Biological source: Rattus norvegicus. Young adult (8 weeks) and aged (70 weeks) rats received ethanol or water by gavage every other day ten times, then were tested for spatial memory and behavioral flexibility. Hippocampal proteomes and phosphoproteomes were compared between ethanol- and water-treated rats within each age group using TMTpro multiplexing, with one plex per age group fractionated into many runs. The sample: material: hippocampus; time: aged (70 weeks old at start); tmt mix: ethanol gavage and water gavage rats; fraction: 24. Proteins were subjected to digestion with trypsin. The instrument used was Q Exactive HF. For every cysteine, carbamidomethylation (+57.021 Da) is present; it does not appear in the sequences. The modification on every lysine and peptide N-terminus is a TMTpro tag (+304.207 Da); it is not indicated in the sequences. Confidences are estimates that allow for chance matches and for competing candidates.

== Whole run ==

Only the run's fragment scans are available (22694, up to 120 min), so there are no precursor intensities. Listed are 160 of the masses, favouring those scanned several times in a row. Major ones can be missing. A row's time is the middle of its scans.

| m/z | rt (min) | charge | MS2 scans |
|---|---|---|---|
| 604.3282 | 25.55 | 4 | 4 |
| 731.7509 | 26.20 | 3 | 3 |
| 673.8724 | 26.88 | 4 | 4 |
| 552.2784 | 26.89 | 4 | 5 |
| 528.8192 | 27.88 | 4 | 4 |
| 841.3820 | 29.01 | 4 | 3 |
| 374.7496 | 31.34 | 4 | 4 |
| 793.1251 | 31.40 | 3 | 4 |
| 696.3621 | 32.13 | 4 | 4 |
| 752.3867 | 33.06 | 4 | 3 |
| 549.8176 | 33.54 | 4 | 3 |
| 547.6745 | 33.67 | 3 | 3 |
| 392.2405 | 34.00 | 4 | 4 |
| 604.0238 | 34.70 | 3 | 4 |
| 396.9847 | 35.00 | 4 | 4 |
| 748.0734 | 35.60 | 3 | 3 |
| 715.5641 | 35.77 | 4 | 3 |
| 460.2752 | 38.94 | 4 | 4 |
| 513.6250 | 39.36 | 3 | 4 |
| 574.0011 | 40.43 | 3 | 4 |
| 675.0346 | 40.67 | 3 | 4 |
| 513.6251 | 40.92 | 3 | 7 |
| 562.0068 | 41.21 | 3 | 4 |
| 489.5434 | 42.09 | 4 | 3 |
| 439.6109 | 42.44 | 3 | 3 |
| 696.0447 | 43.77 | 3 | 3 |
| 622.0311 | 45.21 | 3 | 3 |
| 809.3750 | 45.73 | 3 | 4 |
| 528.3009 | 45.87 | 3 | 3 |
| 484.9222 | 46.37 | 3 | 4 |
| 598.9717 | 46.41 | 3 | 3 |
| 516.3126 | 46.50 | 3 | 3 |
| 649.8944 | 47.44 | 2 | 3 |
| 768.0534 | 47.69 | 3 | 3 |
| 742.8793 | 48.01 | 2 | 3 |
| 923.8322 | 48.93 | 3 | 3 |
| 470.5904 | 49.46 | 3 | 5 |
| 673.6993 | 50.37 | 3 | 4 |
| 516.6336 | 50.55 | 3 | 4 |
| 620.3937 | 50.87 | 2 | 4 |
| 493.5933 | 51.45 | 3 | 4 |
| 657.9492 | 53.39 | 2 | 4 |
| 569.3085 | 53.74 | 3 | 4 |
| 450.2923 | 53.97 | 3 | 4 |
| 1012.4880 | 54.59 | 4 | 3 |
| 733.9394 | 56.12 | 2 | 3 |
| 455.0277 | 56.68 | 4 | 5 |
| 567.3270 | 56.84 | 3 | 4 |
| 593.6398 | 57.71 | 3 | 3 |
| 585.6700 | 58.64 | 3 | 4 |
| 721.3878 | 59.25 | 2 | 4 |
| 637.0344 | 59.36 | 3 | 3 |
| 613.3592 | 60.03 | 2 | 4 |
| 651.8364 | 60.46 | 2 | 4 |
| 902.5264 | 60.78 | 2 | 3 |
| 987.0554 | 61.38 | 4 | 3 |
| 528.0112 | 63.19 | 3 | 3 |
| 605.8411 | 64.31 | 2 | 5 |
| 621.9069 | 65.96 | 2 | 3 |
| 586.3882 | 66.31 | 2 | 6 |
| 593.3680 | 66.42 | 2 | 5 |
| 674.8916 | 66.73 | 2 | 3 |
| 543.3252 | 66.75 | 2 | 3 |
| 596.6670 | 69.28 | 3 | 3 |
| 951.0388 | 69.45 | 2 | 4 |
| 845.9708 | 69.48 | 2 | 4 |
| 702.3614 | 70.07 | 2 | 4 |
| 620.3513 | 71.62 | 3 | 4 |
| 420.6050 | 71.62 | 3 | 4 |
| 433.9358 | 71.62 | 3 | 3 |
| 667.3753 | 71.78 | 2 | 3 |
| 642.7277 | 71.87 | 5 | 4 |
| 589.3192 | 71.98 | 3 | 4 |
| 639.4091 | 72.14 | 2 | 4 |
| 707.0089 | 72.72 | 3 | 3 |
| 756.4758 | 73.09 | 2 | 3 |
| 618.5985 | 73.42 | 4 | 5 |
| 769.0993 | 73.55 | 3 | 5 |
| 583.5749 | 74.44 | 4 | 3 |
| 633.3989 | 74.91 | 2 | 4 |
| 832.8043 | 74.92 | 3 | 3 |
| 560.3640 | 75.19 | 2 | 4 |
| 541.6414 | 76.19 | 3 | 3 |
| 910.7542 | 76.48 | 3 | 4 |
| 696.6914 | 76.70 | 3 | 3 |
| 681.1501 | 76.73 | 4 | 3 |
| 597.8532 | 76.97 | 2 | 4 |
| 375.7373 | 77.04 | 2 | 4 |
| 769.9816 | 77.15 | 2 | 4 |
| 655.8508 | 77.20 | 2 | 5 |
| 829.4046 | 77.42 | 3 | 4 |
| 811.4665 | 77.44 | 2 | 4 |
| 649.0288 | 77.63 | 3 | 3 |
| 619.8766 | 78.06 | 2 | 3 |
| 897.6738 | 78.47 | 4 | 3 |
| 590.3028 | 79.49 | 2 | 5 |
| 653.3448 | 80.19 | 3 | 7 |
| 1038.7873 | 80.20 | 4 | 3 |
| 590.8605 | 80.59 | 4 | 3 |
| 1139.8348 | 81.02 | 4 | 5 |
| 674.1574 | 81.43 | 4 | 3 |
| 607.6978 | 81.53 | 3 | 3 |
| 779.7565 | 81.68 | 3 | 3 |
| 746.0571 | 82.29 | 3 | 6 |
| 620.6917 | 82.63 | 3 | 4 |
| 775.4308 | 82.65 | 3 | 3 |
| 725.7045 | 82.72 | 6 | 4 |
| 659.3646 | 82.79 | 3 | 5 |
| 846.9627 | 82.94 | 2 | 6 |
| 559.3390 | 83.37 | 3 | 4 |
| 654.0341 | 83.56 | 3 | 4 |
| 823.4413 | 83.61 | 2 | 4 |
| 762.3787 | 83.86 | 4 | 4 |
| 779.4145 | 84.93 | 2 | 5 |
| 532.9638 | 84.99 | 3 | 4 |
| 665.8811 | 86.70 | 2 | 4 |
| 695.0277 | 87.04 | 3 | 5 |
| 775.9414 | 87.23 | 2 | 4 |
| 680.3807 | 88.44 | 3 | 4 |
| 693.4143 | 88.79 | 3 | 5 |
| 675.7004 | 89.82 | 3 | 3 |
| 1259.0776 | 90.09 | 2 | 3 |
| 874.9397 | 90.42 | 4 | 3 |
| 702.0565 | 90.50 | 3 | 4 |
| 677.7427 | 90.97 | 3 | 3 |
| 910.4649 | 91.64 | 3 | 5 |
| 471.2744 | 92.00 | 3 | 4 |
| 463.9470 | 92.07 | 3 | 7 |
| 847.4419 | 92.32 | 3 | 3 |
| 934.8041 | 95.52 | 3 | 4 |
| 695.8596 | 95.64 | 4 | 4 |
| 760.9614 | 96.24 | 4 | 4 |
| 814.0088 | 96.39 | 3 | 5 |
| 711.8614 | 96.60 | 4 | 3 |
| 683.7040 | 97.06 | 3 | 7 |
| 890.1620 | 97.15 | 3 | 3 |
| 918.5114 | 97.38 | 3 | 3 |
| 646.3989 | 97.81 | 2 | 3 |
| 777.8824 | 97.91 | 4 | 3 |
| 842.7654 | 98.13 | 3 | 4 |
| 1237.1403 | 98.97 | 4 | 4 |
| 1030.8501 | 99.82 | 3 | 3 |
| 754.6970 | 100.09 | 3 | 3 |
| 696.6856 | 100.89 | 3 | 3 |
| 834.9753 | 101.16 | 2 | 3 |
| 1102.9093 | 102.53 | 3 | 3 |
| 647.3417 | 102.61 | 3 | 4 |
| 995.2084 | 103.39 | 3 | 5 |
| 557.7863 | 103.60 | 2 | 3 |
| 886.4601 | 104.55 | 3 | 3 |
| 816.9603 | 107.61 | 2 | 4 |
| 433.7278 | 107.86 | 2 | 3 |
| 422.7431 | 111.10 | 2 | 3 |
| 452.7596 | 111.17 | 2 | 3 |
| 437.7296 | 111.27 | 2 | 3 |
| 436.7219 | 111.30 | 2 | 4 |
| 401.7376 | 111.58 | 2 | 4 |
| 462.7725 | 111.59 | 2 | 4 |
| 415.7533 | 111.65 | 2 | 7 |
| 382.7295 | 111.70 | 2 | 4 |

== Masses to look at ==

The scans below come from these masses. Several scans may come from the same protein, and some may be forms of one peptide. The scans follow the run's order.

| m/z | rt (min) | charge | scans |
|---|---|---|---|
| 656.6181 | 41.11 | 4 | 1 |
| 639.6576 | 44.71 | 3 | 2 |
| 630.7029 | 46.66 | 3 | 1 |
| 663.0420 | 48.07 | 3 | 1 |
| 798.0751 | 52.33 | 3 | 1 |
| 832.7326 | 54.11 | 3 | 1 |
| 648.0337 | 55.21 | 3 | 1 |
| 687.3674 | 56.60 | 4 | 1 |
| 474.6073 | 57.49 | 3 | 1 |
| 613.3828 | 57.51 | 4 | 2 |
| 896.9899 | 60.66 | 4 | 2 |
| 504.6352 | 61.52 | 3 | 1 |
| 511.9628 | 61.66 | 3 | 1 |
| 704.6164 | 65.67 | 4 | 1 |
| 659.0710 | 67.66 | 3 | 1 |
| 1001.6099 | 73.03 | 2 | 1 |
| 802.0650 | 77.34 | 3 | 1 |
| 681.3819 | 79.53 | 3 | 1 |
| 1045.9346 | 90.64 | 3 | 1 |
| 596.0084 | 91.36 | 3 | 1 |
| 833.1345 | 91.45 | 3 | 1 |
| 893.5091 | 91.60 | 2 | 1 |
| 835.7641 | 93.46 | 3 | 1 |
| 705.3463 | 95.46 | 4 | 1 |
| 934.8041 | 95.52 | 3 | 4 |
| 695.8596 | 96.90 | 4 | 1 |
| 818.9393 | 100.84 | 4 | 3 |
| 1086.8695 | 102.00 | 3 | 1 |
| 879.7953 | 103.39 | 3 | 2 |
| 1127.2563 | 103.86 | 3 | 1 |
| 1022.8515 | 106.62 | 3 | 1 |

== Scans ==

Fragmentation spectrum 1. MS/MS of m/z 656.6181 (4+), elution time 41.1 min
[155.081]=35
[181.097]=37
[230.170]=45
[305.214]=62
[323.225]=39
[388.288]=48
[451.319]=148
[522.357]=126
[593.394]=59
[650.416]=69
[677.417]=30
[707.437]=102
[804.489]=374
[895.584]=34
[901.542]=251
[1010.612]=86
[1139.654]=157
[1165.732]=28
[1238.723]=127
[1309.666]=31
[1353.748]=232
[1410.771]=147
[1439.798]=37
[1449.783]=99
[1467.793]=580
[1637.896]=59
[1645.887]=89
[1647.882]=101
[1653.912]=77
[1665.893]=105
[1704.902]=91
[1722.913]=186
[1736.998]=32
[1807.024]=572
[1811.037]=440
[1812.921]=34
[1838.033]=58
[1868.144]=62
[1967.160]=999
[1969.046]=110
Fragment ions: 155.081 = internal GP | 305.214 = whole tag | 451.319 = y1 | 522.357 = y2 | 593.394 = y3 | 650.416 = y4 | 707.437 = y5 | 804.489 = y6 | 895.584 = b3 | 901.542 = y7 | 1010.612 = b4 | 1139.654 = b5 | 1238.723 = b6 | 1353.748 = b7 | 1410.771 = b8 | 1439.798 = a9 | 1449.783 = b9-H2O | 1467.793 = b9 | 1637.896 = a11 | 1647.882 = b11-H2O | 1665.893 = b11 | 1704.902 = b12-H2O | 1722.913 = b12
Best candidate: SAKDEVDGGPTGPPGGAAK
Posterior probability: 99%
From: Cell cycle control protein 50A (Tmem30a, Q6AY41)

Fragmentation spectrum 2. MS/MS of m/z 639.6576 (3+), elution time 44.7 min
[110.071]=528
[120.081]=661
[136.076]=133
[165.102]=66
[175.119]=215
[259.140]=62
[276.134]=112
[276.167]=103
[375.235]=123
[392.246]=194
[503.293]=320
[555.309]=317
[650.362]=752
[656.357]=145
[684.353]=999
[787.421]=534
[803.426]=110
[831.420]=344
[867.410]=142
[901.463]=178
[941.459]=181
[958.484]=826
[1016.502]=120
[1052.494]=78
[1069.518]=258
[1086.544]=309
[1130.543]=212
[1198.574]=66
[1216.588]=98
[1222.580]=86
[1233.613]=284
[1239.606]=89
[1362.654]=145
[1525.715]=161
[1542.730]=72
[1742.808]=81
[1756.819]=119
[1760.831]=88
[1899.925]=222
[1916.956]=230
Fragment ions: 110.071 = immonium H | 120.081 = immonium F | 136.076 = immonium Y | 175.119 = y1 | 259.140 = y2-NH3 | 276.134 = internal FQ | 276.167 = y2 | 375.235 = y3 | 392.246 = b1 | 503.293 = y4 | 555.309 = b2 | 650.362 = y5 | 656.357 = a3 | 684.353 = b3 | 787.421 = y6 | 803.426 = a4 | 831.420 = b4 | 901.463 = y7 | 958.484 = y8 | 1016.502 = b6 | 1069.518 = y9-NH3 | 1086.544 = y9 | 1130.543 = b7 | 1216.588 = y10-NH3 | 1233.613 = y10 | 1362.654 = y11 | 1525.715 = y12 | 1542.730 = b10 | 1916.956 = prec
Best candidate: SYEFQGNHFQVTR
Posterior probability: 99%
From: Dipeptidyl peptidase 3 (Dpp3, O55096)

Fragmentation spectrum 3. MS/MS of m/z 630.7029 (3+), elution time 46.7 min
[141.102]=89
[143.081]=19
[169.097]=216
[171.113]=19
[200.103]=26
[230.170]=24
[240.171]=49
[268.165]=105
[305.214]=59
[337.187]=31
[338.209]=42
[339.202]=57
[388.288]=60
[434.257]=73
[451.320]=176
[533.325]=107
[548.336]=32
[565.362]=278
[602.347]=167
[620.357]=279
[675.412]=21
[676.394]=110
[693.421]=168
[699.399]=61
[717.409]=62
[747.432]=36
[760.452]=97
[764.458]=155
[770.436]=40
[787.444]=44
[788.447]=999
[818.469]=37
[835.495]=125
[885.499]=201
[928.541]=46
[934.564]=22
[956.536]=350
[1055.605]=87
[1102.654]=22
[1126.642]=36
Fragment ions: 141.102 = internal PA-CO | 143.081 = internal AA | 169.097 = internal PA | 171.113 = internal AV | 200.103 = internal AQ | 268.165 = internal PAV | 305.214 = whole tag | 337.187 = internal PAPA | 339.202 = internal APAV | 434.257 = b1 | 451.320 = y1 | 533.325 = b2 | 548.336 = y2-NH3 | 565.362 = y2 | 602.347 = b3-H2O | 620.357 = b3 | 675.412 = y3-H2O | 676.394 = y3-NH3 | 693.421 = y3 | 699.399 = b4-H2O | 717.409 = b4 | 747.432 = y4-NH3 | 760.452 = a5 | 764.458 = y4 | 770.436 = b5-H2O | 788.447 = b5 | 818.469 = y5-NH3 | 835.495 = y5 | 885.499 = b6 | 928.541 = a7 | 934.564 = y6 | 956.536 = b7 | 1055.605 = b8 | 1102.654 = y8 | 1126.642 = b9
Best candidate: EVSPAPAVAAQNK
Posterior probability: 99%
From: Signal-induced proliferation-associated 1 like 3 (Sipa1l3, F1LYG2)

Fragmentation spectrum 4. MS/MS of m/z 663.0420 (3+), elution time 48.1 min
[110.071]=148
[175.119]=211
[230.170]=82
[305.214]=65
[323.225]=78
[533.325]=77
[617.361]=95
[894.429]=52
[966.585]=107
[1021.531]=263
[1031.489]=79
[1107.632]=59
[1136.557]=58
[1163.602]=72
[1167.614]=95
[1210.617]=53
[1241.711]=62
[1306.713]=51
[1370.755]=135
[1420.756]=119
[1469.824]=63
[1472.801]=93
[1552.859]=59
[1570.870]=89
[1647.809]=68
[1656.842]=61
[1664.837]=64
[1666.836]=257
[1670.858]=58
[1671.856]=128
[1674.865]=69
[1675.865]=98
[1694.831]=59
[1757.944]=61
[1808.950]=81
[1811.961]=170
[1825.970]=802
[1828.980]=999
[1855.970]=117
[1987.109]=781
Fragment ions: 175.119 = y1 | 305.214 = whole tag | 617.361 = y5 | 966.585 = b3 | 1021.531 = y8 | 1136.557 = y9 | 1241.711 = b5 | 1370.755 = b6 | 1469.824 = b7 | 1552.859 = b8-H2O | 1570.870 = b8 | 1987.109 = prec
Best candidate: NKDFQEVTLER
Posterior probability: 99%
From: Cytosolic iron-sulfur assembly component 3 (Ciao3, Q5BK18)

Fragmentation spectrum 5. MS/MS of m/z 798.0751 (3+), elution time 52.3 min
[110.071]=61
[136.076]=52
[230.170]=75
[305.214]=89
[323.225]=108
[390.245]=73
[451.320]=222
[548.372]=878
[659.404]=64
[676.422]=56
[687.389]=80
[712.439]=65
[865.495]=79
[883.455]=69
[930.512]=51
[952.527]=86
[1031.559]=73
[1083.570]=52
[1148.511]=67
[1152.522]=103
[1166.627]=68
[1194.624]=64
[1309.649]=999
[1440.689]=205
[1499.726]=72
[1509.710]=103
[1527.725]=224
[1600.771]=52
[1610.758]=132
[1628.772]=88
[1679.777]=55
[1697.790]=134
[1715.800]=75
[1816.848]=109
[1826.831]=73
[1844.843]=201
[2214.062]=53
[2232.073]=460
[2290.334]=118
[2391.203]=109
Fragment ions: 136.076 = immonium Y | 305.214 = whole tag | 451.320 = y1 | 548.372 = y2 | 659.404 = y3-H2O | 676.422 = a3 | 687.389 = b3-NH3 | 865.495 = y5 | 930.512 = b5 | 952.527 = y6 | 1031.559 = b6 | 1083.570 = y7 | 1166.627 = a7 | 1194.624 = b7 | 1309.649 = b8 | 1440.689 = b9 | 1499.726 = a10 | 1509.710 = b10-H2O | 1527.725 = b10 | 1600.771 = a11 | 1610.758 = b11-H2O | 1628.772 = b11 | 1697.790 = b12-H2O | 1715.800 = b12 | 1816.848 = a13 | 1826.831 = b13-H2O | 1844.843 = b13
Best candidate: RGWPETYDMSTSEPK
Posterior probability: 99%
From: Signal-induced proliferation-associated 1 like 3 (Sipa1l3, F1LYG2)

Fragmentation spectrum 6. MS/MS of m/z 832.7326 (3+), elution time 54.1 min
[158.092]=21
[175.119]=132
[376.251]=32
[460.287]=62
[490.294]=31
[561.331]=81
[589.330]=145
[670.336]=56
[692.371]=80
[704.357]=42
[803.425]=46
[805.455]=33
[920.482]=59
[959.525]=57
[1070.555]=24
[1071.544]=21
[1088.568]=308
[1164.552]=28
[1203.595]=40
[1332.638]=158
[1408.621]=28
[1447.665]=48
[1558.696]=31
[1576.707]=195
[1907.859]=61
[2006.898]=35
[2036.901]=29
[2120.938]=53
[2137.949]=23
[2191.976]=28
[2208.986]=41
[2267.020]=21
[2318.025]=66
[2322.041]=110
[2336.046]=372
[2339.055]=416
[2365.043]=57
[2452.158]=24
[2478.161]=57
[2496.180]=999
Fragment ions: 158.092 = y1-NH3 | 175.119 = y1 | 376.251 = b1 | 460.287 = y4 | 490.294 = b2 | 561.331 = b3 | 589.330 = y5 | 692.371 = b4 | 704.357 = y6 | 803.425 = y7 | 805.455 = b5 | 920.482 = b6 | 959.525 = y8 | 1070.555 = y9-H2O | 1071.544 = y9-NH3 | 1088.568 = y9 | 1164.552 = b8 | 1203.595 = y10 | 1332.638 = y11 | 1408.621 = b10 | 1447.665 = y12 | 1558.696 = y13-H2O | 1576.707 = y13 | 1907.859 = b14 | 2006.898 = y17 | 2036.901 = b15 | 2120.938 = y18 | 2137.949 = b16 | 2191.976 = b17-NH3 | 2208.986 = b17 | 2496.180 = prec
Best candidate: ANAMLDEDEDERVDETALR
Posterior probability: 99%
From: Ubiquitin-associated domain-containing protein 1 (Ubac1, Q5XIR9)

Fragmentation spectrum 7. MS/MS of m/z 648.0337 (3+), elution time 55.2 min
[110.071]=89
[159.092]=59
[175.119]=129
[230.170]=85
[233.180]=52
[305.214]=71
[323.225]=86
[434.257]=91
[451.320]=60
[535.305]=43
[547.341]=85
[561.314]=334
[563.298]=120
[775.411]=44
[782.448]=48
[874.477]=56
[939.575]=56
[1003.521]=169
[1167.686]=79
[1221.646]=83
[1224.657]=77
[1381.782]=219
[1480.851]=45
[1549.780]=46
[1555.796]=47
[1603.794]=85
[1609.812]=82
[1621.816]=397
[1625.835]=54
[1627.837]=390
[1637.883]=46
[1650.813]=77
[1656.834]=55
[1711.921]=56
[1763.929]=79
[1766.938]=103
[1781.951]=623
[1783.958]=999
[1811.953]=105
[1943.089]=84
Fragment ions: 159.092 = immonium W | 175.119 = y1 | 305.214 = whole tag | 561.314 = y4 | 775.411 = y6 | 782.448 = b9-H2O²⁺ | 874.477 = y7 | 939.575 = b3 | 1003.521 = y8 | 1167.686 = b5 | 1381.782 = b7 | 1480.851 = b8
Best candidate: SKDEVVDVTWR
Posterior probability: 99%
From: Peptide-N(4)-(N-acetyl-beta-glucosaminyl)asparagine amidase (Ngly1, Q5XI55)

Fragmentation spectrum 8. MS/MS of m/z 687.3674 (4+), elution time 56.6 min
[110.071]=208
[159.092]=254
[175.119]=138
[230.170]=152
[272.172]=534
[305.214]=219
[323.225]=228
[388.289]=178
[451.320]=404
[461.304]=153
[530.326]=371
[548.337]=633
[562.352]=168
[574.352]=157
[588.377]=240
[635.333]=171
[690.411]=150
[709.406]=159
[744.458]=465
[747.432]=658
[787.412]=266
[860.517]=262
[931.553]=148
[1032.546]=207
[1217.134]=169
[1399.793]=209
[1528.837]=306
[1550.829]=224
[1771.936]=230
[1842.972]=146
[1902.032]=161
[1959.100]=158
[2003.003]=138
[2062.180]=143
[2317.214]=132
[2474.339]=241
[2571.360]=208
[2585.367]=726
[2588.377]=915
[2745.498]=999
Fragment ions: 159.092 = immonium W | 305.214 = whole tag | 451.320 = y1 | 461.304 = b2 | 530.326 = b3-H2O | 548.337 = b3 | 562.352 = y2-H2O | 709.406 = y3 | 744.458 = b5 | 1032.546 = b8 | 1399.793 = y6 | 1528.837 = y7 | 1771.936 = y9 | 1842.972 = y10 | 2003.003 = y11
Best candidate: GVSPVCAGWEKEEEEK
Posterior probability: 99%
From: Cx9C motif-containing protein 4 (Cmc4, A6KNC3)

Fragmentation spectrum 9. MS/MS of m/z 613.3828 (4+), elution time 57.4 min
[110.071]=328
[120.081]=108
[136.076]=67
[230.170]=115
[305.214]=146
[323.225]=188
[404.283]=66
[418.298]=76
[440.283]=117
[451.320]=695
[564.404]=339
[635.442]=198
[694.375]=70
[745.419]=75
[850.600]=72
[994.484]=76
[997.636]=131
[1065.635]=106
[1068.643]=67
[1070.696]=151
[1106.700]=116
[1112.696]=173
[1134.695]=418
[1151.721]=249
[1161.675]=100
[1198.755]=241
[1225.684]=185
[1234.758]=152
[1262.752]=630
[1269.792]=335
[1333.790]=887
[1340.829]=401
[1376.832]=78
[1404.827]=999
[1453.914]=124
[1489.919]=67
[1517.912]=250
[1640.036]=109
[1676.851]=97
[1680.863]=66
Fragment ions: 110.071 = immonium H | 305.214 = whole tag | 451.320 = y1 | 564.404 = y2 | 635.442 = y3 | 850.600 = b2 | 997.636 = b3 | 1070.696 = b4-CH4SO | 1106.700 = a4 | 1134.695 = b4 | 1198.755 = b5-CH4SO | 1234.758 = a5 | 1262.752 = b5 | 1269.792 = b6-CH4SO | 1333.790 = b6 | 1340.829 = b7-CH4SO | 1376.832 = a7 | 1404.827 = b7 | 1453.914 = b8-CH4SO | 1489.919 = a8 | 1517.912 = b8
Best candidate: KLM[+15.9949]HQAALLGQALK
Posterior probability: 98%
From: Thioredoxin reductase 1, cytoplasmic (Txnrd1, O89049)

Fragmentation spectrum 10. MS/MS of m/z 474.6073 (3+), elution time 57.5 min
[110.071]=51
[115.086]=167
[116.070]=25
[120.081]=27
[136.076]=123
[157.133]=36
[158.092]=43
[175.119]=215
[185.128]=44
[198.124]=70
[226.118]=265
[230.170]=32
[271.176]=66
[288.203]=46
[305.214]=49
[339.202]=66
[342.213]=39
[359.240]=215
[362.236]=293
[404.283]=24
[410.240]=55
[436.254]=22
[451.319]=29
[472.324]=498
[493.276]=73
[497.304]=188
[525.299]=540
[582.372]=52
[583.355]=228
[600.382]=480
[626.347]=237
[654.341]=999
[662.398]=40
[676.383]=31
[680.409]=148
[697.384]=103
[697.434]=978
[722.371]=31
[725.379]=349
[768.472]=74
Fragment ions: 136.076 = immonium Y | 157.133 = internal IA-CO | 158.092 = y1-NH3 | 175.119 = y1 | 185.128 = internal IA | 198.124 = internal PQ-CO | 226.118 = internal PQ | 271.176 = y2-NH3 | 288.203 = y2 | 305.214 = whole tag | 339.202 = internal PQI | 342.213 = y3-NH3 | 359.240 = y3 | 362.236 = b1 | 410.240 = internal APQI | 472.324 = y4 | 497.304 = a2 | 525.299 = b2 | 583.355 = y5-NH3 | 600.382 = y5 | 626.347 = a3 | 654.341 = b3 | 680.409 = y6-NH3 | 697.384 = a4 | 697.434 = y6 | 725.379 = b4 | 768.472 = y7
Best candidate: GYEAPQIALR
Posterior probability: 99%
From: Calcium binding protein 39-like (Cab39l, F7FIZ4)

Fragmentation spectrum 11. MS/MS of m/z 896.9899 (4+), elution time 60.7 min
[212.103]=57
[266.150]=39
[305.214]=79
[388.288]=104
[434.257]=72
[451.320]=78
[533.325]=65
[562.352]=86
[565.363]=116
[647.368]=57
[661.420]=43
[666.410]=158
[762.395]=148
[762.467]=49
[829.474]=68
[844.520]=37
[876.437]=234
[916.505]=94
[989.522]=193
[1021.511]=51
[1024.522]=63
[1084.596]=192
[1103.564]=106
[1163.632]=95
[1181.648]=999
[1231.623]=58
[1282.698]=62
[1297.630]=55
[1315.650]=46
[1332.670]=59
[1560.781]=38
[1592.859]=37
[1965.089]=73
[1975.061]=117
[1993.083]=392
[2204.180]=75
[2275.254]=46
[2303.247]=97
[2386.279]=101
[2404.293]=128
Fragment ions: 212.103 = internal PN | 266.150 = internal PPA | 305.214 = whole tag | 434.257 = b1 | 451.320 = y1 | 533.325 = b2 | 562.352 = internal EK | 565.363 = y2 | 647.368 = b3 | 661.420 = internal VEK | 666.410 = y3 | 762.395 = b4 | 762.467 = internal TVEK | 829.474 = y4 | 876.437 = b5 | 916.505 = y5 | 989.522 = b6 | 1084.596 = y7 | 1103.564 = b7 | 1163.632 = y8-H2O | 1181.648 = y8 | 1231.623 = b8 | 1282.698 = y9 | 1315.650 = b9-NH3 | 1332.670 = b9 | 1560.781 = b11 | 1592.859 = y12 | 1965.089 = a12 | 1975.061 = b12-H2O | 1993.083 = b12 | 2204.180 = b14 | 2275.254 = a15 | 2303.247 = b15 | 2386.279 = b16-H2O | 2404.293 = b16
Best candidate: EVNDNLNQTVEKPNVTPPASYTNK
Posterior probability: 99%
From: Tudor domain-containing protein 7 (Tdrd7, Q9R1R4)

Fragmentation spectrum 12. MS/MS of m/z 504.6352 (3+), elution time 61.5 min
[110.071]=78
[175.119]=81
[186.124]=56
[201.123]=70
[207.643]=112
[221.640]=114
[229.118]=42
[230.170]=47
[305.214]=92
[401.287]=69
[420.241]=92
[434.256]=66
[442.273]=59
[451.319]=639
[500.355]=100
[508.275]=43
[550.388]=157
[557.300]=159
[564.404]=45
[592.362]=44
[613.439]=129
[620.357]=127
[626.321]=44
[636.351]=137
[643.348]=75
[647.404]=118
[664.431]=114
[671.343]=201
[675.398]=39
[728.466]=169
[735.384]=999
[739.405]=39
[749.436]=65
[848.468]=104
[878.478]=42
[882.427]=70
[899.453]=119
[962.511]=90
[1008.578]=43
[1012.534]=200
Fragment ions: 201.123 = internal SL | 229.118 = internal LD | 305.214 = whole tag | 420.241 = b1 | 451.319 = y1 | 550.388 = y2 | 592.362 = a3 | 620.357 = b3 | 647.404 = y3-NH3 | 664.431 = y3 | 735.384 = b4 | 848.468 = b5 | 962.511 = b6
Best candidate: DSLDINVK
Posterior probability: 99%
From: Endophilin-A3 (Sh3gl3, O35180)

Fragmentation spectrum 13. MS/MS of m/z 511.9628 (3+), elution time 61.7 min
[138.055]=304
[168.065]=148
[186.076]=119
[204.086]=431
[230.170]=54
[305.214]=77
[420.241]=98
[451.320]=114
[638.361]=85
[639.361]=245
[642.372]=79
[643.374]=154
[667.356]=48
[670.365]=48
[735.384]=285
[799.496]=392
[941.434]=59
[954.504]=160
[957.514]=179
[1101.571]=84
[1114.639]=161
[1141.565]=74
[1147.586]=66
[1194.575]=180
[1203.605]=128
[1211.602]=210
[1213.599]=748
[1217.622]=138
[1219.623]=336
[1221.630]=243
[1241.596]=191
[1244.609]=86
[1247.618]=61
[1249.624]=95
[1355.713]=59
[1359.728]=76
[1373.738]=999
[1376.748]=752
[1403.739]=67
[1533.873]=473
Fragment ions: nothing assigned
Best candidate: unassigned

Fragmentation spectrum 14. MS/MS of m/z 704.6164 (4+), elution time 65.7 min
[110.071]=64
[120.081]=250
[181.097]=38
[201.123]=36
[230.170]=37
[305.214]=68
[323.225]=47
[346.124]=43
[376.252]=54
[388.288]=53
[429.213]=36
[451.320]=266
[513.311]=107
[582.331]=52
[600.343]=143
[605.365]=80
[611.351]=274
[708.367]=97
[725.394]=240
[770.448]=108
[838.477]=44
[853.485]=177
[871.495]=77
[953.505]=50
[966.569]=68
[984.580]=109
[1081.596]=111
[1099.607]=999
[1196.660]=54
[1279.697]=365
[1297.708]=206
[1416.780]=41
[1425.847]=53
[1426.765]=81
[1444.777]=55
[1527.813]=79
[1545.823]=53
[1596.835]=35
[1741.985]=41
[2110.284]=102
Fragment ions: 110.071 = immonium H | 120.081 = immonium F | 201.123 = internal SL | 305.214 = whole tag | 346.124 = internal TED | 376.252 = b1 | 451.320 = y1 | 513.311 = b2 | 582.331 = b3-H2O | 600.343 = b3 | 611.351 = y2 | 708.367 = y3-NH3 | 725.394 = y3 | 770.448 = b5 | 838.477 = y4 | 853.485 = b6-H2O | 871.495 = b6 | 953.505 = y5 | 966.569 = b7-H2O | 984.580 = b7 | 1081.596 = b8-H2O | 1099.607 = b8 | 1196.660 = b9 | 1279.697 = b10-H2O | 1297.708 = b10 | 1416.780 = a11 | 1426.765 = b11-H2O | 1444.777 = b11 | 1527.813 = b12-H2O | 1545.823 = b12
Best candidate: AHSLGTLDPTFTSTEDLNCK
Posterior probability: 99%
From: Signal-induced proliferation-associated 1 like 3 (Sipa1l3, F1LYG2)

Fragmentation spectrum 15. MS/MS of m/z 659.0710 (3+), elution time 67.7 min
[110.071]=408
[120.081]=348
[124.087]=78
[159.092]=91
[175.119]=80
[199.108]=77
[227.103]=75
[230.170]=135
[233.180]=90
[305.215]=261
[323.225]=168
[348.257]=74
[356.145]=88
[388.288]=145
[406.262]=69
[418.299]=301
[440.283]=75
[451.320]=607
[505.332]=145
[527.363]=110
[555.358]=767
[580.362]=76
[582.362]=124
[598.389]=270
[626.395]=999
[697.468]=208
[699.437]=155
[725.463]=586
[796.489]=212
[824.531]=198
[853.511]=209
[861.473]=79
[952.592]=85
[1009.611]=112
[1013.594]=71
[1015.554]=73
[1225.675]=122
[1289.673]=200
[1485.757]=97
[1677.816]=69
Fragment ions: 110.071 = immonium H | 120.081 = immonium F | 199.108 = internal PT | 305.215 = whole tag | 418.299 = b1 | 451.320 = y1 | 527.363 = a2 | 555.358 = b2 | 598.389 = y2 | 626.395 = b3 | 697.468 = a4 | 699.437 = y3 | 725.463 = b4 | 796.489 = y4 | 824.531 = b5 | 853.511 = y5 | 952.592 = b6 | 1009.611 = b7
Best candidate: LHAVVQGLGPTFK
Posterior probability: 99%
From: BBSome complex member BBS1 (Bbs1, A6HZ05)

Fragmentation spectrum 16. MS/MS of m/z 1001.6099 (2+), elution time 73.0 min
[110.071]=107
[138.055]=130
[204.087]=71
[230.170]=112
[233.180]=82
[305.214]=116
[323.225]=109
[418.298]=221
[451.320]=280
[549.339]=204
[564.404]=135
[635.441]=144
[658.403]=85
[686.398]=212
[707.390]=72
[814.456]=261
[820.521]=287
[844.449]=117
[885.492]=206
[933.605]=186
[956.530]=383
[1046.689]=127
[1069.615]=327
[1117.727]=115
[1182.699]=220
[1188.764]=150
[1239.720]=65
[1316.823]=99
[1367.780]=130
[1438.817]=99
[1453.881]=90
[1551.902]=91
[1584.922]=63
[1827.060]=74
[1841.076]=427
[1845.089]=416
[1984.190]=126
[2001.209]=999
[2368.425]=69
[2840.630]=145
Compared with scan 9, this peptide measures about 448.30 Da lighter. Recurring here: scan 9's y1, y2 and y3. Shifted by that mass: scan 9's b3 to 549.339 (b2 here), b4 to 686.398 (b3 here), b5 to 814.456 (b4 here), b6 to 885.492 (b5 here), b7 to 956.530 (b6 here).
Fragment ions: 110.071 = immonium H | 305.214 = whole tag | 418.298 = b1 | 451.320 = y1 | 549.339 = b2 | 564.404 = y2 | 635.441 = y3 | 658.403 = a3 | 686.398 = b3 | 814.456 = b4 | 820.521 = y5 | 885.492 = b5 | 933.605 = y6 | 956.530 = b6 | 1046.689 = y7 | 1069.615 = b7 | 1117.727 = y8 | 1182.699 = b8 | 1188.764 = y9 | 1239.720 = b9 | 1316.823 = y10 | 1367.780 = b10 | 1438.817 = b11 | 1453.881 = y11 | 1551.902 = b12 | 1584.922 = y12
Best candidate: LMHQAALLGQALK
Posterior probability: 99%
From: Thioredoxin reductase 1, cytoplasmic (Txnrd1, O89049)

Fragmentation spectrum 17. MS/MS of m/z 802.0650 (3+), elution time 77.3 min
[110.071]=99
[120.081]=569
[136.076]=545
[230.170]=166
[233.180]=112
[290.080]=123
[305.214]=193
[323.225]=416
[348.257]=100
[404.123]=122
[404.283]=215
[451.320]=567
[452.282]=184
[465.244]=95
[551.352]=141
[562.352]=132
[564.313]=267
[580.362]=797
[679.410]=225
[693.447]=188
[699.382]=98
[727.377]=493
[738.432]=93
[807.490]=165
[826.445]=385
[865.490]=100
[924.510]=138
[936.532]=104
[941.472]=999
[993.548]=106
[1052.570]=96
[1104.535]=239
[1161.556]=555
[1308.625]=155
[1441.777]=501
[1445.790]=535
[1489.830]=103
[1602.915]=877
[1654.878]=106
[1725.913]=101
Fragment ions: 120.081 = immonium F | 136.076 = immonium Y | 290.080 = internal CE | 305.214 = whole tag | 404.123 = internal CEN | 404.283 = b1 | 451.320 = y1 | 562.352 = y2-H2O | 564.313 = b2 | 580.362 = y2 | 693.447 = y3 | 699.382 = a3 | 727.377 = b3 | 807.490 = y4 | 826.445 = b4 | 936.532 = y5 | 941.472 = b5 | 1104.535 = b6 | 1161.556 = b7 | 1308.625 = b8
Best candidate: VCYVDYGFCENIEK
Posterior probability: 99%
From: Tudor domain-containing protein 7 (Tdrd7, Q9R1R4)

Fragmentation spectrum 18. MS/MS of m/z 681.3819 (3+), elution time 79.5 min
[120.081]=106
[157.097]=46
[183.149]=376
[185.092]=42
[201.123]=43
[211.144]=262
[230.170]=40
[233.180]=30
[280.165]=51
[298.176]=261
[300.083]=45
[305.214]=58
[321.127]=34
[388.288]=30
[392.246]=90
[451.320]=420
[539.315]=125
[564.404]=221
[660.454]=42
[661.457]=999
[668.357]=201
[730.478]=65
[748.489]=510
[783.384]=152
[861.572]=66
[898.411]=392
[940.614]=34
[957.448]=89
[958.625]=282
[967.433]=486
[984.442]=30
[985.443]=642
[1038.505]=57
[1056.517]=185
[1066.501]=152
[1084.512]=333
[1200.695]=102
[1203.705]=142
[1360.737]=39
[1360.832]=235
Fragment ions: 120.081 = immonium F | 157.097 = internal SP-CO | 183.149 = internal PL-CO | 185.092 = internal SP | 201.123 = internal LS | 211.144 = internal PL | 280.165 = internal PLS-H2O | 298.176 = internal PLS | 305.214 = whole tag | 392.246 = b1 | 451.320 = y1 | 539.315 = b2 | 564.404 = y2 | 661.457 = y3 | 668.357 = b3 | 730.478 = y4-H2O | 748.489 = y4 | 783.384 = b4 | 861.572 = y5 | 898.411 = b5 | 940.614 = y6-H2O | 957.448 = a6 | 958.625 = y6 | 967.433 = b6-H2O | 985.443 = b6 | 1056.517 = a7 | 1066.501 = b7-H2O | 1084.512 = b7
Best candidate: SFEDDSVPLSPLK
Posterior probability: 99%
From: Gamma-adducin (Add3, Q62847)

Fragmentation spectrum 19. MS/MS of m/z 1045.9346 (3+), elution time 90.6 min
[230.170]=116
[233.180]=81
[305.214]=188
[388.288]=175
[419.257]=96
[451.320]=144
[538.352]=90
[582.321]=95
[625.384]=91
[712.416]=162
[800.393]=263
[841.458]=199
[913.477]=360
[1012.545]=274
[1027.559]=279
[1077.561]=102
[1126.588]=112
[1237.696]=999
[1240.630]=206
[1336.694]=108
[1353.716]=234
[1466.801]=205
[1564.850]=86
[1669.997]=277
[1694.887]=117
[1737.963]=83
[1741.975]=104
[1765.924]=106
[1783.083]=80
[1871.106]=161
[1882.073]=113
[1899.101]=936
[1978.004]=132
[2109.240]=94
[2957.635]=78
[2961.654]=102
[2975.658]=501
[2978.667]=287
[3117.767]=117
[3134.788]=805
Fragment ions: 305.214 = whole tag | 419.257 = b1 | 451.320 = y1 | 538.352 = y2 | 582.321 = b2 | 625.384 = y3 | 712.416 = y4 | 800.393 = b4 | 841.458 = y5 | 913.477 = b5 | 1012.545 = b6 | 1027.559 = y7 | 1126.588 = b7 | 1237.696 = y9 | 1240.630 = b8 | 1336.694 = b9-NH3 | 1353.716 = b9 | 1466.801 = b10 | 1669.997 = y10 | 1783.083 = y11 | 1871.106 = a11 | 1882.073 = b11-NH3 | 1899.101 = b11 | 2109.240 = b13
Best candidate: NYSMIVNNLLKPISVESSSK
Posterior probability: 99%
From: Calcyclin-binding protein (Cacybp, Q6AYK6)

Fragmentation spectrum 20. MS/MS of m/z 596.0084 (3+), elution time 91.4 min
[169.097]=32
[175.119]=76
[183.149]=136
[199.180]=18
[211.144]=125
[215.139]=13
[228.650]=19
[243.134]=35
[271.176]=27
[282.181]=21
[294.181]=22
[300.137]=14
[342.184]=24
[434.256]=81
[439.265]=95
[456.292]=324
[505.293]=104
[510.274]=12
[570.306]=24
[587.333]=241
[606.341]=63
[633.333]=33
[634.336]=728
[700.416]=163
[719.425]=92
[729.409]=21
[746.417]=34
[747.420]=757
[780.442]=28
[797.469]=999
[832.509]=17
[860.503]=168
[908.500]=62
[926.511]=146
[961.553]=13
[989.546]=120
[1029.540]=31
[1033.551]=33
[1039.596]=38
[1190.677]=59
Fragment ions: 169.097 = internal PA | 175.119 = y1 | 183.149 = internal PL-CO | 211.144 = internal PL | 215.139 = internal EL-CO | 228.650 = y4²⁺ | 243.134 = internal EL | 271.176 = y2-NH3 | 282.181 = internal PAI | 300.137 = internal MPA | 342.184 = internal PLM | 434.256 = b1 | 439.265 = y4-NH3 | 456.292 = y4 | 505.293 = b2 | 510.274 = internal PLMPA | 570.306 = y5-NH3 | 587.333 = y5 | 606.341 = a3 | 634.336 = b3 | 700.416 = y6 | 719.425 = a4 | 729.409 = b4-H2O | 747.420 = b4 | 780.442 = y7-NH3 | 797.469 = y7 | 832.509 = a5 | 860.503 = b5 | 908.500 = y8-H2O | 926.511 = y8 | 961.553 = a6 | 989.546 = b6 | 1039.596 = y9
Best candidate: EAELLEPLMPAIR
Posterior probability: 99%
From: Coatomer subunit beta (Copb1, P23514)

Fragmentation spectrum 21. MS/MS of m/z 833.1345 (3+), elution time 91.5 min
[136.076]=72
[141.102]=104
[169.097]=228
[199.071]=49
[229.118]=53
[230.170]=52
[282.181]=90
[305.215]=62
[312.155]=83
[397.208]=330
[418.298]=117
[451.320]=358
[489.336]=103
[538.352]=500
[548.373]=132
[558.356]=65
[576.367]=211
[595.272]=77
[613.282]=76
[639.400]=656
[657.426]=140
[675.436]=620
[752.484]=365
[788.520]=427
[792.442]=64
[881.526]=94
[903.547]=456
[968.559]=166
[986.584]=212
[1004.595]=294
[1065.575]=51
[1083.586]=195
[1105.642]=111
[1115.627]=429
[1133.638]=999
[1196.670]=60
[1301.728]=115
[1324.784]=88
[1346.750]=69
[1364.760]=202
Fragment ions: 141.102 = internal PA-CO | 169.097 = internal PA | 229.118 = internal LN[+0.9840] | 282.181 = internal PAL | 305.215 = whole tag | 397.208 = internal PALD | 418.298 = b1 | 451.320 = y1 | 489.336 = b2 | 538.352 = y2 | 548.373 = a3 | 558.356 = b3-H2O | 576.367 = b3 | 613.282 = internal PALDSE | 639.400 = y3 | 657.426 = b4-H2O | 675.436 = b4 | 752.484 = y4 | 788.520 = b5 | 881.526 = y5 | 903.547 = b6 | 968.559 = y6 | 986.584 = b7-H2O | 1004.595 = b7 | 1065.575 = y7-H2O | 1083.586 = y7 | 1105.642 = a8 | 1115.627 = b8-H2O | 1133.638 = b8 | 1196.670 = y8 | 1301.728 = b10 | 1346.750 = y10-H2O | 1364.760 = y10
Best candidate: LASVLN[+0.9840]TEPALDSELTSK
Posterior probability: 99%
From: Dipeptidyl peptidase 3 (Dpp3, O55096)

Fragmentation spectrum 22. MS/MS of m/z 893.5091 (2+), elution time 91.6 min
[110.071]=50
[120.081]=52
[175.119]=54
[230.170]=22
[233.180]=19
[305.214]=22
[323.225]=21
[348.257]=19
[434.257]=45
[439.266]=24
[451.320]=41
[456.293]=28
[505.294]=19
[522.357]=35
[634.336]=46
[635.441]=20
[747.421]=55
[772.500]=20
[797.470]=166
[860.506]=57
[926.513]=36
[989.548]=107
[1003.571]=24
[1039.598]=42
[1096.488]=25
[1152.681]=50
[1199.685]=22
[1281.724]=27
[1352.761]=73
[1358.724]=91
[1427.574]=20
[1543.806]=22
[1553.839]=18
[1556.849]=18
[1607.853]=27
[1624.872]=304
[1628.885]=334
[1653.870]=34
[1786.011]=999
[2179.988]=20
The same neutral mass as scan 20, at another charge and at about the same time. The peaks in common include that scan's b4, b5, b6, y1, y4, y7, y8 and y9.
Fragment ions: 175.119 = y1 | 305.214 = whole tag | 434.257 = b1 | 439.266 = y4-NH3 | 456.293 = y4 | 505.294 = b2 | 634.336 = b3 | 747.421 = b4 | 797.470 = y7 | 860.506 = b5 | 926.513 = y8 | 989.548 = b6 | 1039.598 = y9 | 1152.681 = y10 | 1199.685 = b8 | 1281.724 = y11 | 1352.761 = y12 | 1786.011 = prec
Best candidate: EAELLEPLMPAIR
Posterior probability: 99%
From: Coatomer subunit beta (Copb1, P23514)

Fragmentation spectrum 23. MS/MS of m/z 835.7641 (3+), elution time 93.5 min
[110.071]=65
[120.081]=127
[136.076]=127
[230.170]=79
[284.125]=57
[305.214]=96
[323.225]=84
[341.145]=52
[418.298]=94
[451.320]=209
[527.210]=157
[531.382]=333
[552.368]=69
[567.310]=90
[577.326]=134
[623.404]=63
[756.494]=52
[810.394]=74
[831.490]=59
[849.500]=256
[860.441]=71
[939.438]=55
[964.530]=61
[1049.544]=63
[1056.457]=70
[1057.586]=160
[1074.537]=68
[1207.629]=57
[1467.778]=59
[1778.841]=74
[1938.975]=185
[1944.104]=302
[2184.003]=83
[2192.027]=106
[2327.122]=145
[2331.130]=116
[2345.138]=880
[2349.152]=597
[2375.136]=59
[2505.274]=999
Fragment ions: 120.081 = immonium F | 305.214 = whole tag | 451.320 = y1 | 567.310 = b2 | 810.394 = b5 | 939.438 = b6 | 1207.629 = y8 | 1467.778 = y10 | 1938.975 = y15 | 2505.274 = prec
Best candidate: FDGGEEVFLSGEFNSLK and a sodium ion in place of a proton (+21.982 Da), position not fixed by the fragments
Posterior probability: 40%
From: 2,4-dienoyl-CoA reductase [(3E)-enoyl-CoA-producing], mitochondrial (Decr1, Q64591), if the peptide is right

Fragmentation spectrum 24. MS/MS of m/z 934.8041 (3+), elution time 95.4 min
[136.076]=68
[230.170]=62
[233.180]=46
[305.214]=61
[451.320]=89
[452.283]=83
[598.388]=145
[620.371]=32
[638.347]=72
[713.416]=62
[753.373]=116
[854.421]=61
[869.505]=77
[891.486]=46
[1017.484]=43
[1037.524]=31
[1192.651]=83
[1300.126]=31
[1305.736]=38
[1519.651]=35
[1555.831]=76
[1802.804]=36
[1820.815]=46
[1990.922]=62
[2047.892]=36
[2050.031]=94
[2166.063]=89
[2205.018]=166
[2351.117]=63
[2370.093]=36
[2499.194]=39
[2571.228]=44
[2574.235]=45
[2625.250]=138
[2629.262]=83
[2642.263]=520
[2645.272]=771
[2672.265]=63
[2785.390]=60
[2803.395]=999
Fragment ions: nothing assigned
Best candidate: unassigned

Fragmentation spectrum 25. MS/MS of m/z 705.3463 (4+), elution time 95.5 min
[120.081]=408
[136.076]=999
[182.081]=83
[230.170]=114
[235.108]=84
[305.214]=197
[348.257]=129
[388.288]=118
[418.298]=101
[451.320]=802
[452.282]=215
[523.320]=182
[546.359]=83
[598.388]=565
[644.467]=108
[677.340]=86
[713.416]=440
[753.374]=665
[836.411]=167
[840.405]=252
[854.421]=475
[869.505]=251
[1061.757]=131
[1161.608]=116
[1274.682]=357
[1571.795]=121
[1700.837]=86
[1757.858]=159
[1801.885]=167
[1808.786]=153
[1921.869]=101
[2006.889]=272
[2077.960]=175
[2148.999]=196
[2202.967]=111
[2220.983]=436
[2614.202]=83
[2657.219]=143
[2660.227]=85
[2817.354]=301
Fragment ions: 120.081 = immonium F | 136.076 = immonium Y | 305.214 = whole tag | 451.320 = y1 | 452.282 = b1 | 523.320 = b2 | 598.388 = y2 | 713.416 = y3 | 753.374 = b4 | 836.411 = b5-H2O | 854.421 = b5 | 869.505 = y5 | 1700.837 = y12 | 1801.885 = y13 | 2006.889 = b15 | 2202.967 = b17-H2O | 2220.983 = b17
Best candidate: FADDTYTESYISTIGVDFK plus a calcium ion in place of two protons (+37.947 Da), site not determined
Posterior probability: 90%
From: Ras-related protein Rab-1A (Rab1A, Q6NYB7) (or a close relative)

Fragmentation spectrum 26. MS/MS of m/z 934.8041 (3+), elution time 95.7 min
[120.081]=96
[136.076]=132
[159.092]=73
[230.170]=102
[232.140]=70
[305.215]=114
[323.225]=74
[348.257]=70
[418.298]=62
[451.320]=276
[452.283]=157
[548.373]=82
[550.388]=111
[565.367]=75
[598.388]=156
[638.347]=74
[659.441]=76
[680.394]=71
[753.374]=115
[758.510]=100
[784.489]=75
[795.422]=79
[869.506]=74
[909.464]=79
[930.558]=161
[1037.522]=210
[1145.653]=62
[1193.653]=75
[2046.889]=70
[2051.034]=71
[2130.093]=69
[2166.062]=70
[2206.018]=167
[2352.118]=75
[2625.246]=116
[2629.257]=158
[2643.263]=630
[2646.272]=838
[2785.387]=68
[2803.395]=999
Fragment ions: 120.081 = immonium F | 136.076 = immonium Y | 305.215 = whole tag | 451.320 = y1 | 452.283 = b1 | 598.388 = y2 | 638.347 = b3 | 753.374 = b4
Best candidate: FADDTYTESYISTIGVDFK plus a sodium ion in place of a proton (+21.982 Da), site not determined
Posterior probability: 40%
From: Ras-related protein Rab-1A (Rab1A, Q6NYB7) (or a close relative), if the peptide is right

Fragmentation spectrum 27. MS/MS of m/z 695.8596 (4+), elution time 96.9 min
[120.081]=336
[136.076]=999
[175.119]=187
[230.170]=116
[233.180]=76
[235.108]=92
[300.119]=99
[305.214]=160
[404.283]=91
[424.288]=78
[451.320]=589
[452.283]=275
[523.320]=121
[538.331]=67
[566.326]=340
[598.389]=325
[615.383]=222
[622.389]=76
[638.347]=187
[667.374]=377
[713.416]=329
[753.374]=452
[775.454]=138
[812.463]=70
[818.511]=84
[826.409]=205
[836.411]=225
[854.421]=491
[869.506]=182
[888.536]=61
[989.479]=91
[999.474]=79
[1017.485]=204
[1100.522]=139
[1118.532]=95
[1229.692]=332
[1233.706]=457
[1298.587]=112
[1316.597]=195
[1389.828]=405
Compared with scan 25, this peptide measures about 37.95 Da lighter. Shared peaks include scan 25's b1, b2, b4, b5, y1, y2, y3 and y5.
Fragment ions: 120.081 = immonium F | 136.076 = immonium Y | 305.214 = whole tag | 424.288 = a1 | 451.320 = y1 | 452.283 = b1 | 523.320 = b2 | 598.389 = y2 | 638.347 = b3 | 713.416 = y3 | 753.374 = b4 | 836.411 = b5-H2O | 854.421 = b5 | 869.506 = y5 | 999.474 = b6-H2O | 1017.485 = b6 | 1100.522 = b7-H2O | 1118.532 = b7 | 1316.597 = b9-H2O
Best candidate: FADDTYTESYISTIGVDFK
Posterior probability: 99%
From: Ras-related protein Rab-1A (Rab1A, Q6NYB7) (or a close relative)

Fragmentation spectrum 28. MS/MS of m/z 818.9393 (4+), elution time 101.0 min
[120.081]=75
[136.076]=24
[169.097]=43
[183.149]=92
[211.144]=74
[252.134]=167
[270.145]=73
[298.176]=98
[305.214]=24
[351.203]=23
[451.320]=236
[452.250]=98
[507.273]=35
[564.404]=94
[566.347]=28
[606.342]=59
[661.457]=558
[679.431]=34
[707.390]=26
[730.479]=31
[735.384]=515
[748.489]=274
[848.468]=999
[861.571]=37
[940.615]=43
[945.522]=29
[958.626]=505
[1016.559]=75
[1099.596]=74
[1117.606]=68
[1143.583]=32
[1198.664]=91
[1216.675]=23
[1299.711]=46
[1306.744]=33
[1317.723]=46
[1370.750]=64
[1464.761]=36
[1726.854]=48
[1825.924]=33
Relative to scan 18, the neutral mass is about 1230.60 Da heavier. Recurring here: that scan's y1, y2, y3, y4, y5 and y6.
Fragment ions: 120.081 = immonium F | 169.097 = internal PA | 183.149 = internal IP-CO | 211.144 = internal IP | 252.134 = internal PAT-H2O | 270.145 = internal PAT | 298.176 = internal PLS | 305.214 = whole tag | 451.320 = y1 | 507.273 = b2 | 564.404 = y2 | 606.342 = b3 | 661.457 = y3 | 707.390 = a4 | 730.479 = y4-H2O | 735.384 = b4 | 748.489 = y4 | 848.468 = b5 | 861.571 = y5 | 940.615 = y6-H2O | 945.522 = b6 | 958.626 = y6 | 1016.559 = b7 | 1099.596 = b8-H2O | 1117.606 = b8 | 1198.664 = b9-H2O | 1216.675 = b9 | 1299.711 = b10-H2O | 1317.723 = b10 | 1370.750 = b11-H2O
Best candidate: SDVEIPATVTAFSFEDDSVPLSPLK
Posterior probability: 99%
From: Gamma-adducin (Add3, Q62847)

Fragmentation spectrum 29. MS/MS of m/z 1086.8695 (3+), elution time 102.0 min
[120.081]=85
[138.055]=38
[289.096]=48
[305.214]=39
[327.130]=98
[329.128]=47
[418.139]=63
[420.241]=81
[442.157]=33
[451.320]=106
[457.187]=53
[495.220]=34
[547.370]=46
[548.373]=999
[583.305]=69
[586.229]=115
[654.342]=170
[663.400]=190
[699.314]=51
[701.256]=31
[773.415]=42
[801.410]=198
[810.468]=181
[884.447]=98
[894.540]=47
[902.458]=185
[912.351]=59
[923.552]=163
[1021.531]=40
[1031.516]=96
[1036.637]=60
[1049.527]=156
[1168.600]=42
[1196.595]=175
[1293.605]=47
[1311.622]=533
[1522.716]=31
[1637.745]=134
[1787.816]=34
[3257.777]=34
Fragment ions: 120.081 = immonium F | 289.096 = internal CQ | 305.214 = whole tag | 327.130 = internal DPN | 329.128 = internal PAC | 418.139 = internal CQE | 420.241 = b1 | 442.157 = internal DPND | 451.320 = y1 | 457.187 = internal PACQ | 495.220 = internal PNDPA | 548.373 = y2 | 583.305 = b2 | 586.229 = internal PACQE | 654.342 = b3 | 663.400 = y3 | 699.314 = internal PACQEI | 773.415 = a4 | 801.410 = b4 | 810.468 = y4 | 884.447 = b5-H2O | 902.458 = b5 | 923.552 = y5 | 1021.531 = a6 | 1031.516 = b6-H2O | 1036.637 = y6 | 1049.527 = b6 | 1168.600 = a7 | 1196.595 = b7 | 1293.605 = b8-H2O | 1311.622 = b8 | 1522.716 = b10 | 1637.745 = b11 | 1787.816 = b13-H2O
Best candidate: DYAFTFFDPNDPACQEILFDPK
Posterior probability: 99%
From: Similar to CLIP-170-related protein (Predicted) (Clip3, A6J9W1)

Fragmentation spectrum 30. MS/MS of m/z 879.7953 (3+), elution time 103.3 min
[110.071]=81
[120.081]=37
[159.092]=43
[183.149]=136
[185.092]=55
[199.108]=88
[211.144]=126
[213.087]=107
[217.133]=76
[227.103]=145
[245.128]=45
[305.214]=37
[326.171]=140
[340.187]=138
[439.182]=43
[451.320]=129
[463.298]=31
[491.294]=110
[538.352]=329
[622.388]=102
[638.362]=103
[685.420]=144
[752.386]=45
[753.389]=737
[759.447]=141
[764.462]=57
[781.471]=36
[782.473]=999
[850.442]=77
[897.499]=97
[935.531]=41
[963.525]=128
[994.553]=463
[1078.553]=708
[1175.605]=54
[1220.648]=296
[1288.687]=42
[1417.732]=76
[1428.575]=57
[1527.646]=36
Fragment ions: 120.081 = immonium F | 159.092 = immonium W | 183.149 = internal PL-CO | 185.092 = internal DP-CO | 199.108 = internal EP-CO | 211.144 = internal PL | 213.087 = internal DP | 217.133 = internal PF-CO | 227.103 = internal EP | 245.128 = internal PF | 305.214 = whole tag | 326.171 = internal DPL | 340.187 = internal PLE | 439.182 = internal PEPD | 451.320 = y1 | 463.298 = a1 | 491.294 = b1 | 538.352 = y2 | 638.362 = b2 | 685.420 = y3 | 753.389 = b3 | 764.462 = y4-H2O | 782.473 = y4 | 850.442 = b4 | 897.499 = y5 | 935.531 = a5 | 963.525 = b5 | 994.553 = y6 | 1078.553 = b6 | 1175.605 = b7 | 1220.648 = y8 | 1288.687 = b8 | 1417.732 = b9
Best candidate: WFDPLDPLEPEPDPFSK
Posterior probability: 99%
From: Signal-induced proliferation-associated 1 like 3 (Sipa1l3, F1LYG2)

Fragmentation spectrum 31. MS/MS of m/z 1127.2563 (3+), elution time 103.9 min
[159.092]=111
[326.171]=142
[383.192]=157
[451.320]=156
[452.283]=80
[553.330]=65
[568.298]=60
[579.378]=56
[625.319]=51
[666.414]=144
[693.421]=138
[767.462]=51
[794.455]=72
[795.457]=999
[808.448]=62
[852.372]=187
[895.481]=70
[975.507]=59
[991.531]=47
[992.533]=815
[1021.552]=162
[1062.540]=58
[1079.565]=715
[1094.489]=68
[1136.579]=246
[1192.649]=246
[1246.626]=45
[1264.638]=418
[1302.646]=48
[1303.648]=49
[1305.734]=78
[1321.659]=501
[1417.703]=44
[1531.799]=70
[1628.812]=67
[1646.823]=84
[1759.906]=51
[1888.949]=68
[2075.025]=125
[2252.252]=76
Fragment ions: 159.092 = immonium W | 326.171 = internal PLD | 383.192 = internal GPLD | 451.320 = y1 | 452.283 = b1 | 553.330 = b2 | 568.298 = internal PLDIE | 579.378 = y2 | 666.414 = b3 | 693.421 = y3 | 767.462 = a4 | 795.457 = b4 | 808.448 = y4 | 895.481 = y5 | 975.507 = y6-NH3 | 992.533 = y6 | 1021.552 = b6 | 1062.540 = y7-NH3 | 1079.565 = y7 | 1136.579 = b7 | 1192.649 = y8 | 1246.626 = b8-H2O | 1264.638 = b8 | 1303.648 = b9-H2O | 1305.734 = y9 | 1321.659 = b9 | 1531.799 = b11 | 1628.812 = b12-H2O | 1646.823 = b12 | 1759.906 = b13 | 1888.949 = b14 | 2075.025 = b15
Best candidate: FTLEPEDQGPLDIEWLISPSDNQK
Posterior probability: 99%
From: Coxsackievirus and adenovirus receptor homolog (Cxadr, Q9R066)

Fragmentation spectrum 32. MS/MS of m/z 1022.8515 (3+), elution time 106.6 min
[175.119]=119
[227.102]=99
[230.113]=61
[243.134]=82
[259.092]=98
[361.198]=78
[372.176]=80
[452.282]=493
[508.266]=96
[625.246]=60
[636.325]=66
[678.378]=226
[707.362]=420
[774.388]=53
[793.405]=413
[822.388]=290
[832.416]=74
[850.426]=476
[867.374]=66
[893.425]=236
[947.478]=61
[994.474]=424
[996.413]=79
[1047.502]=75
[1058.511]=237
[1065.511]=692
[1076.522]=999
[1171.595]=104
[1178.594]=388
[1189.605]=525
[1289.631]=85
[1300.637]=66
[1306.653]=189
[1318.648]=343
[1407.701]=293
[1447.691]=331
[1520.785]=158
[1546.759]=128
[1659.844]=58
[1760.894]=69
Fragment ions: 175.119 = y1 | 227.102 = internal PE | 230.113 = internal TQ | 243.134 = internal EL | 259.092 = internal EE | 361.198 = y2 | 372.176 = internal ELE | 452.282 = b1 | 508.266 = y3 | 625.246 = internal PEDGPE | 636.325 = y4 | 678.378 = b3 | 707.362 = y5 | 793.405 = b4 | 822.388 = y6 | 832.416 = b5-H2O | 850.426 = b5 | 893.425 = y7 | 947.478 = b6 | 994.474 = y8 | 1047.502 = y9-H2O | 1058.511 = b7-H2O | 1065.511 = y9 | 1076.522 = b7 | 1171.595 = b8-H2O | 1178.594 = y10 | 1189.605 = b8 | 1289.631 = y11-NH3 | 1300.637 = b9-H2O | 1306.653 = y11 | 1318.648 = b9 | 1407.701 = y12 | 1447.691 = b10 | 1520.785 = y13 | 1546.759 = b11 | 1659.844 = b12 | 1760.894 = b13
Best candidate: FPEDGPELEEVLTQLATADAQFWR
Posterior probability: 99%
From: Dipeptidyl peptidase 3 (Dpp3, O55096)

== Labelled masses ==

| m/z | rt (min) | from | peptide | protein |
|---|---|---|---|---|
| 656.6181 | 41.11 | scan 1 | SAKDEVDGGPTGPPGGAAK | Tmem30a |
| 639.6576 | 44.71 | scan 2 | SYEFQGNHFQVTR | Dpp3 |
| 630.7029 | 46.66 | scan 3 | EVSPAPAVAAQNK | Sipa1l3 |
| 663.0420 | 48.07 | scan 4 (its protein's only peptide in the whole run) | NKDFQEVTLER | Ciao3 (rests on one peptide) |
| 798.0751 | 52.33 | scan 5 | RGWPETYDMSTSEPK | Sipa1l3 |
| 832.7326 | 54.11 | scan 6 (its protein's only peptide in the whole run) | ANAMLDEDEDERVDETALR | Ubac1 (rests on one peptide) |
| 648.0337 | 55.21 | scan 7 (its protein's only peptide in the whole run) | SKDEVVDVTWR | Ngly1 (rests on one peptide) |
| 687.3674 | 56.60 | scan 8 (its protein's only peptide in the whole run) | GVSPVCAGWEKEEEEK | Cmc4 (rests on one peptide) |
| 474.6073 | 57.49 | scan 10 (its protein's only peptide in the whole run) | GYEAPQIALR | Cab39l (rests on one peptide) |
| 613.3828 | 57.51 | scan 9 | KLM[+15.9949]HQAALLGQALK | Txnrd1 |
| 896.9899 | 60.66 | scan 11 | EVNDNLNQTVEKPNVTPPASYTNK | Tdrd7 |
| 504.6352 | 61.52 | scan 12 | DSLDINVK | Sh3gl3 |
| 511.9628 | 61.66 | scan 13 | unknown | - |
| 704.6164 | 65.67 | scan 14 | AHSLGTLDPTFTSTEDLNCK | Sipa1l3 |
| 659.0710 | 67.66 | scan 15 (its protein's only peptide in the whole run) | LHAVVQGLGPTFK | Bbs1 (rests on one peptide) |
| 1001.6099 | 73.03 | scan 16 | LMHQAALLGQALK | Txnrd1 |
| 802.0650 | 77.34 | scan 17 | VCYVDYGFCENIEK | Tdrd7 |
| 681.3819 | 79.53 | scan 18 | SFEDDSVPLSPLK | Add3 |
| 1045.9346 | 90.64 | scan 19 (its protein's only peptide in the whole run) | NYSMIVNNLLKPISVESSSK | Cacybp (rests on one peptide) |
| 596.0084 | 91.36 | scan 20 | EAELLEPLMPAIR | Copb1 |
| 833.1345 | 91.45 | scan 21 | LASVLN[+0.9840]TEPALDSELTSK | Dpp3 |
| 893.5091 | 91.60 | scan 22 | EAELLEPLMPAIR | Copb1 |
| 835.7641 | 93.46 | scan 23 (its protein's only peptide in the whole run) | FDGGEEVFLSGEFNSLK with a sodium ion in place of a proton (+21.982 Da) (unlocalised) (only a guess) | Decr1, if the peptide is right (rests on one peptide) |
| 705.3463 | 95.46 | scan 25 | FADDTYTESYISTIGVDFK, carrying a calcium ion in place of two protons (+37.947 Da) at an undetermined site | Rab1A (or a close relative) |
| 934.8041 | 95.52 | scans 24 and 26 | FADDTYTESYISTIGVDFK plus a sodium ion in place of a proton (+21.982 Da), site not determined (only a guess) | Rab1A (or a close relative), if the peptide is right |
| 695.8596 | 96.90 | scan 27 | FADDTYTESYISTIGVDFK | Rab1A (or a close relative) |
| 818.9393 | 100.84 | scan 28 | SDVEIPATVTAFSFEDDSVPLSPLK | Add3 |
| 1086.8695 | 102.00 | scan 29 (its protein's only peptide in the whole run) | DYAFTFFDPNDPACQEILFDPK | Clip3 (rests on one peptide) |
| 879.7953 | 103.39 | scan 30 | WFDPLDPLEPEPDPFSK | Sipa1l3 |
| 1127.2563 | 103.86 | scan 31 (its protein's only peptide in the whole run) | FTLEPEDQGPLDIEWLISPSDNQK | Cxadr (rests on one peptide) |
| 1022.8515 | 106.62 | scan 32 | FPEDGPELEEVLTQLATADAQFWR | Dpp3 |

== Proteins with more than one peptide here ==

- Scans 2, 21 and 32: 3 peptides of Dipeptidyl peptidase 3 (Dpp3, O55096). These scans cover residues 216-233, 236-248 and 704-727 of its 738 residues.
- Scans 3, 5, 14 and 30: 4 peptides of Signal-induced proliferation-associated 1 like 3 (Sipa1l3, F1LYG2). These scans cover residues 382-401, 1042-1056, 1281-1297 and 1356-1368 of its 1776 residues.
- Scans 9 and 16: 2 peptides of Thioredoxin reductase 1, cytoplasmic (Txnrd1, O89049). These scans cover residues 68-81 of its 499 residues.
- Scans 11 and 17: 2 peptides of Tudor domain-containing protein 7 (Tdrd7, Q9R1R4). These scans cover residues 226-249 and 559-572 of its 1113 residues.
- Scans 18 and 28: 2 peptides of Gamma-adducin (Add3, Q62847). These scans cover residues 402-426 of its 705 residues.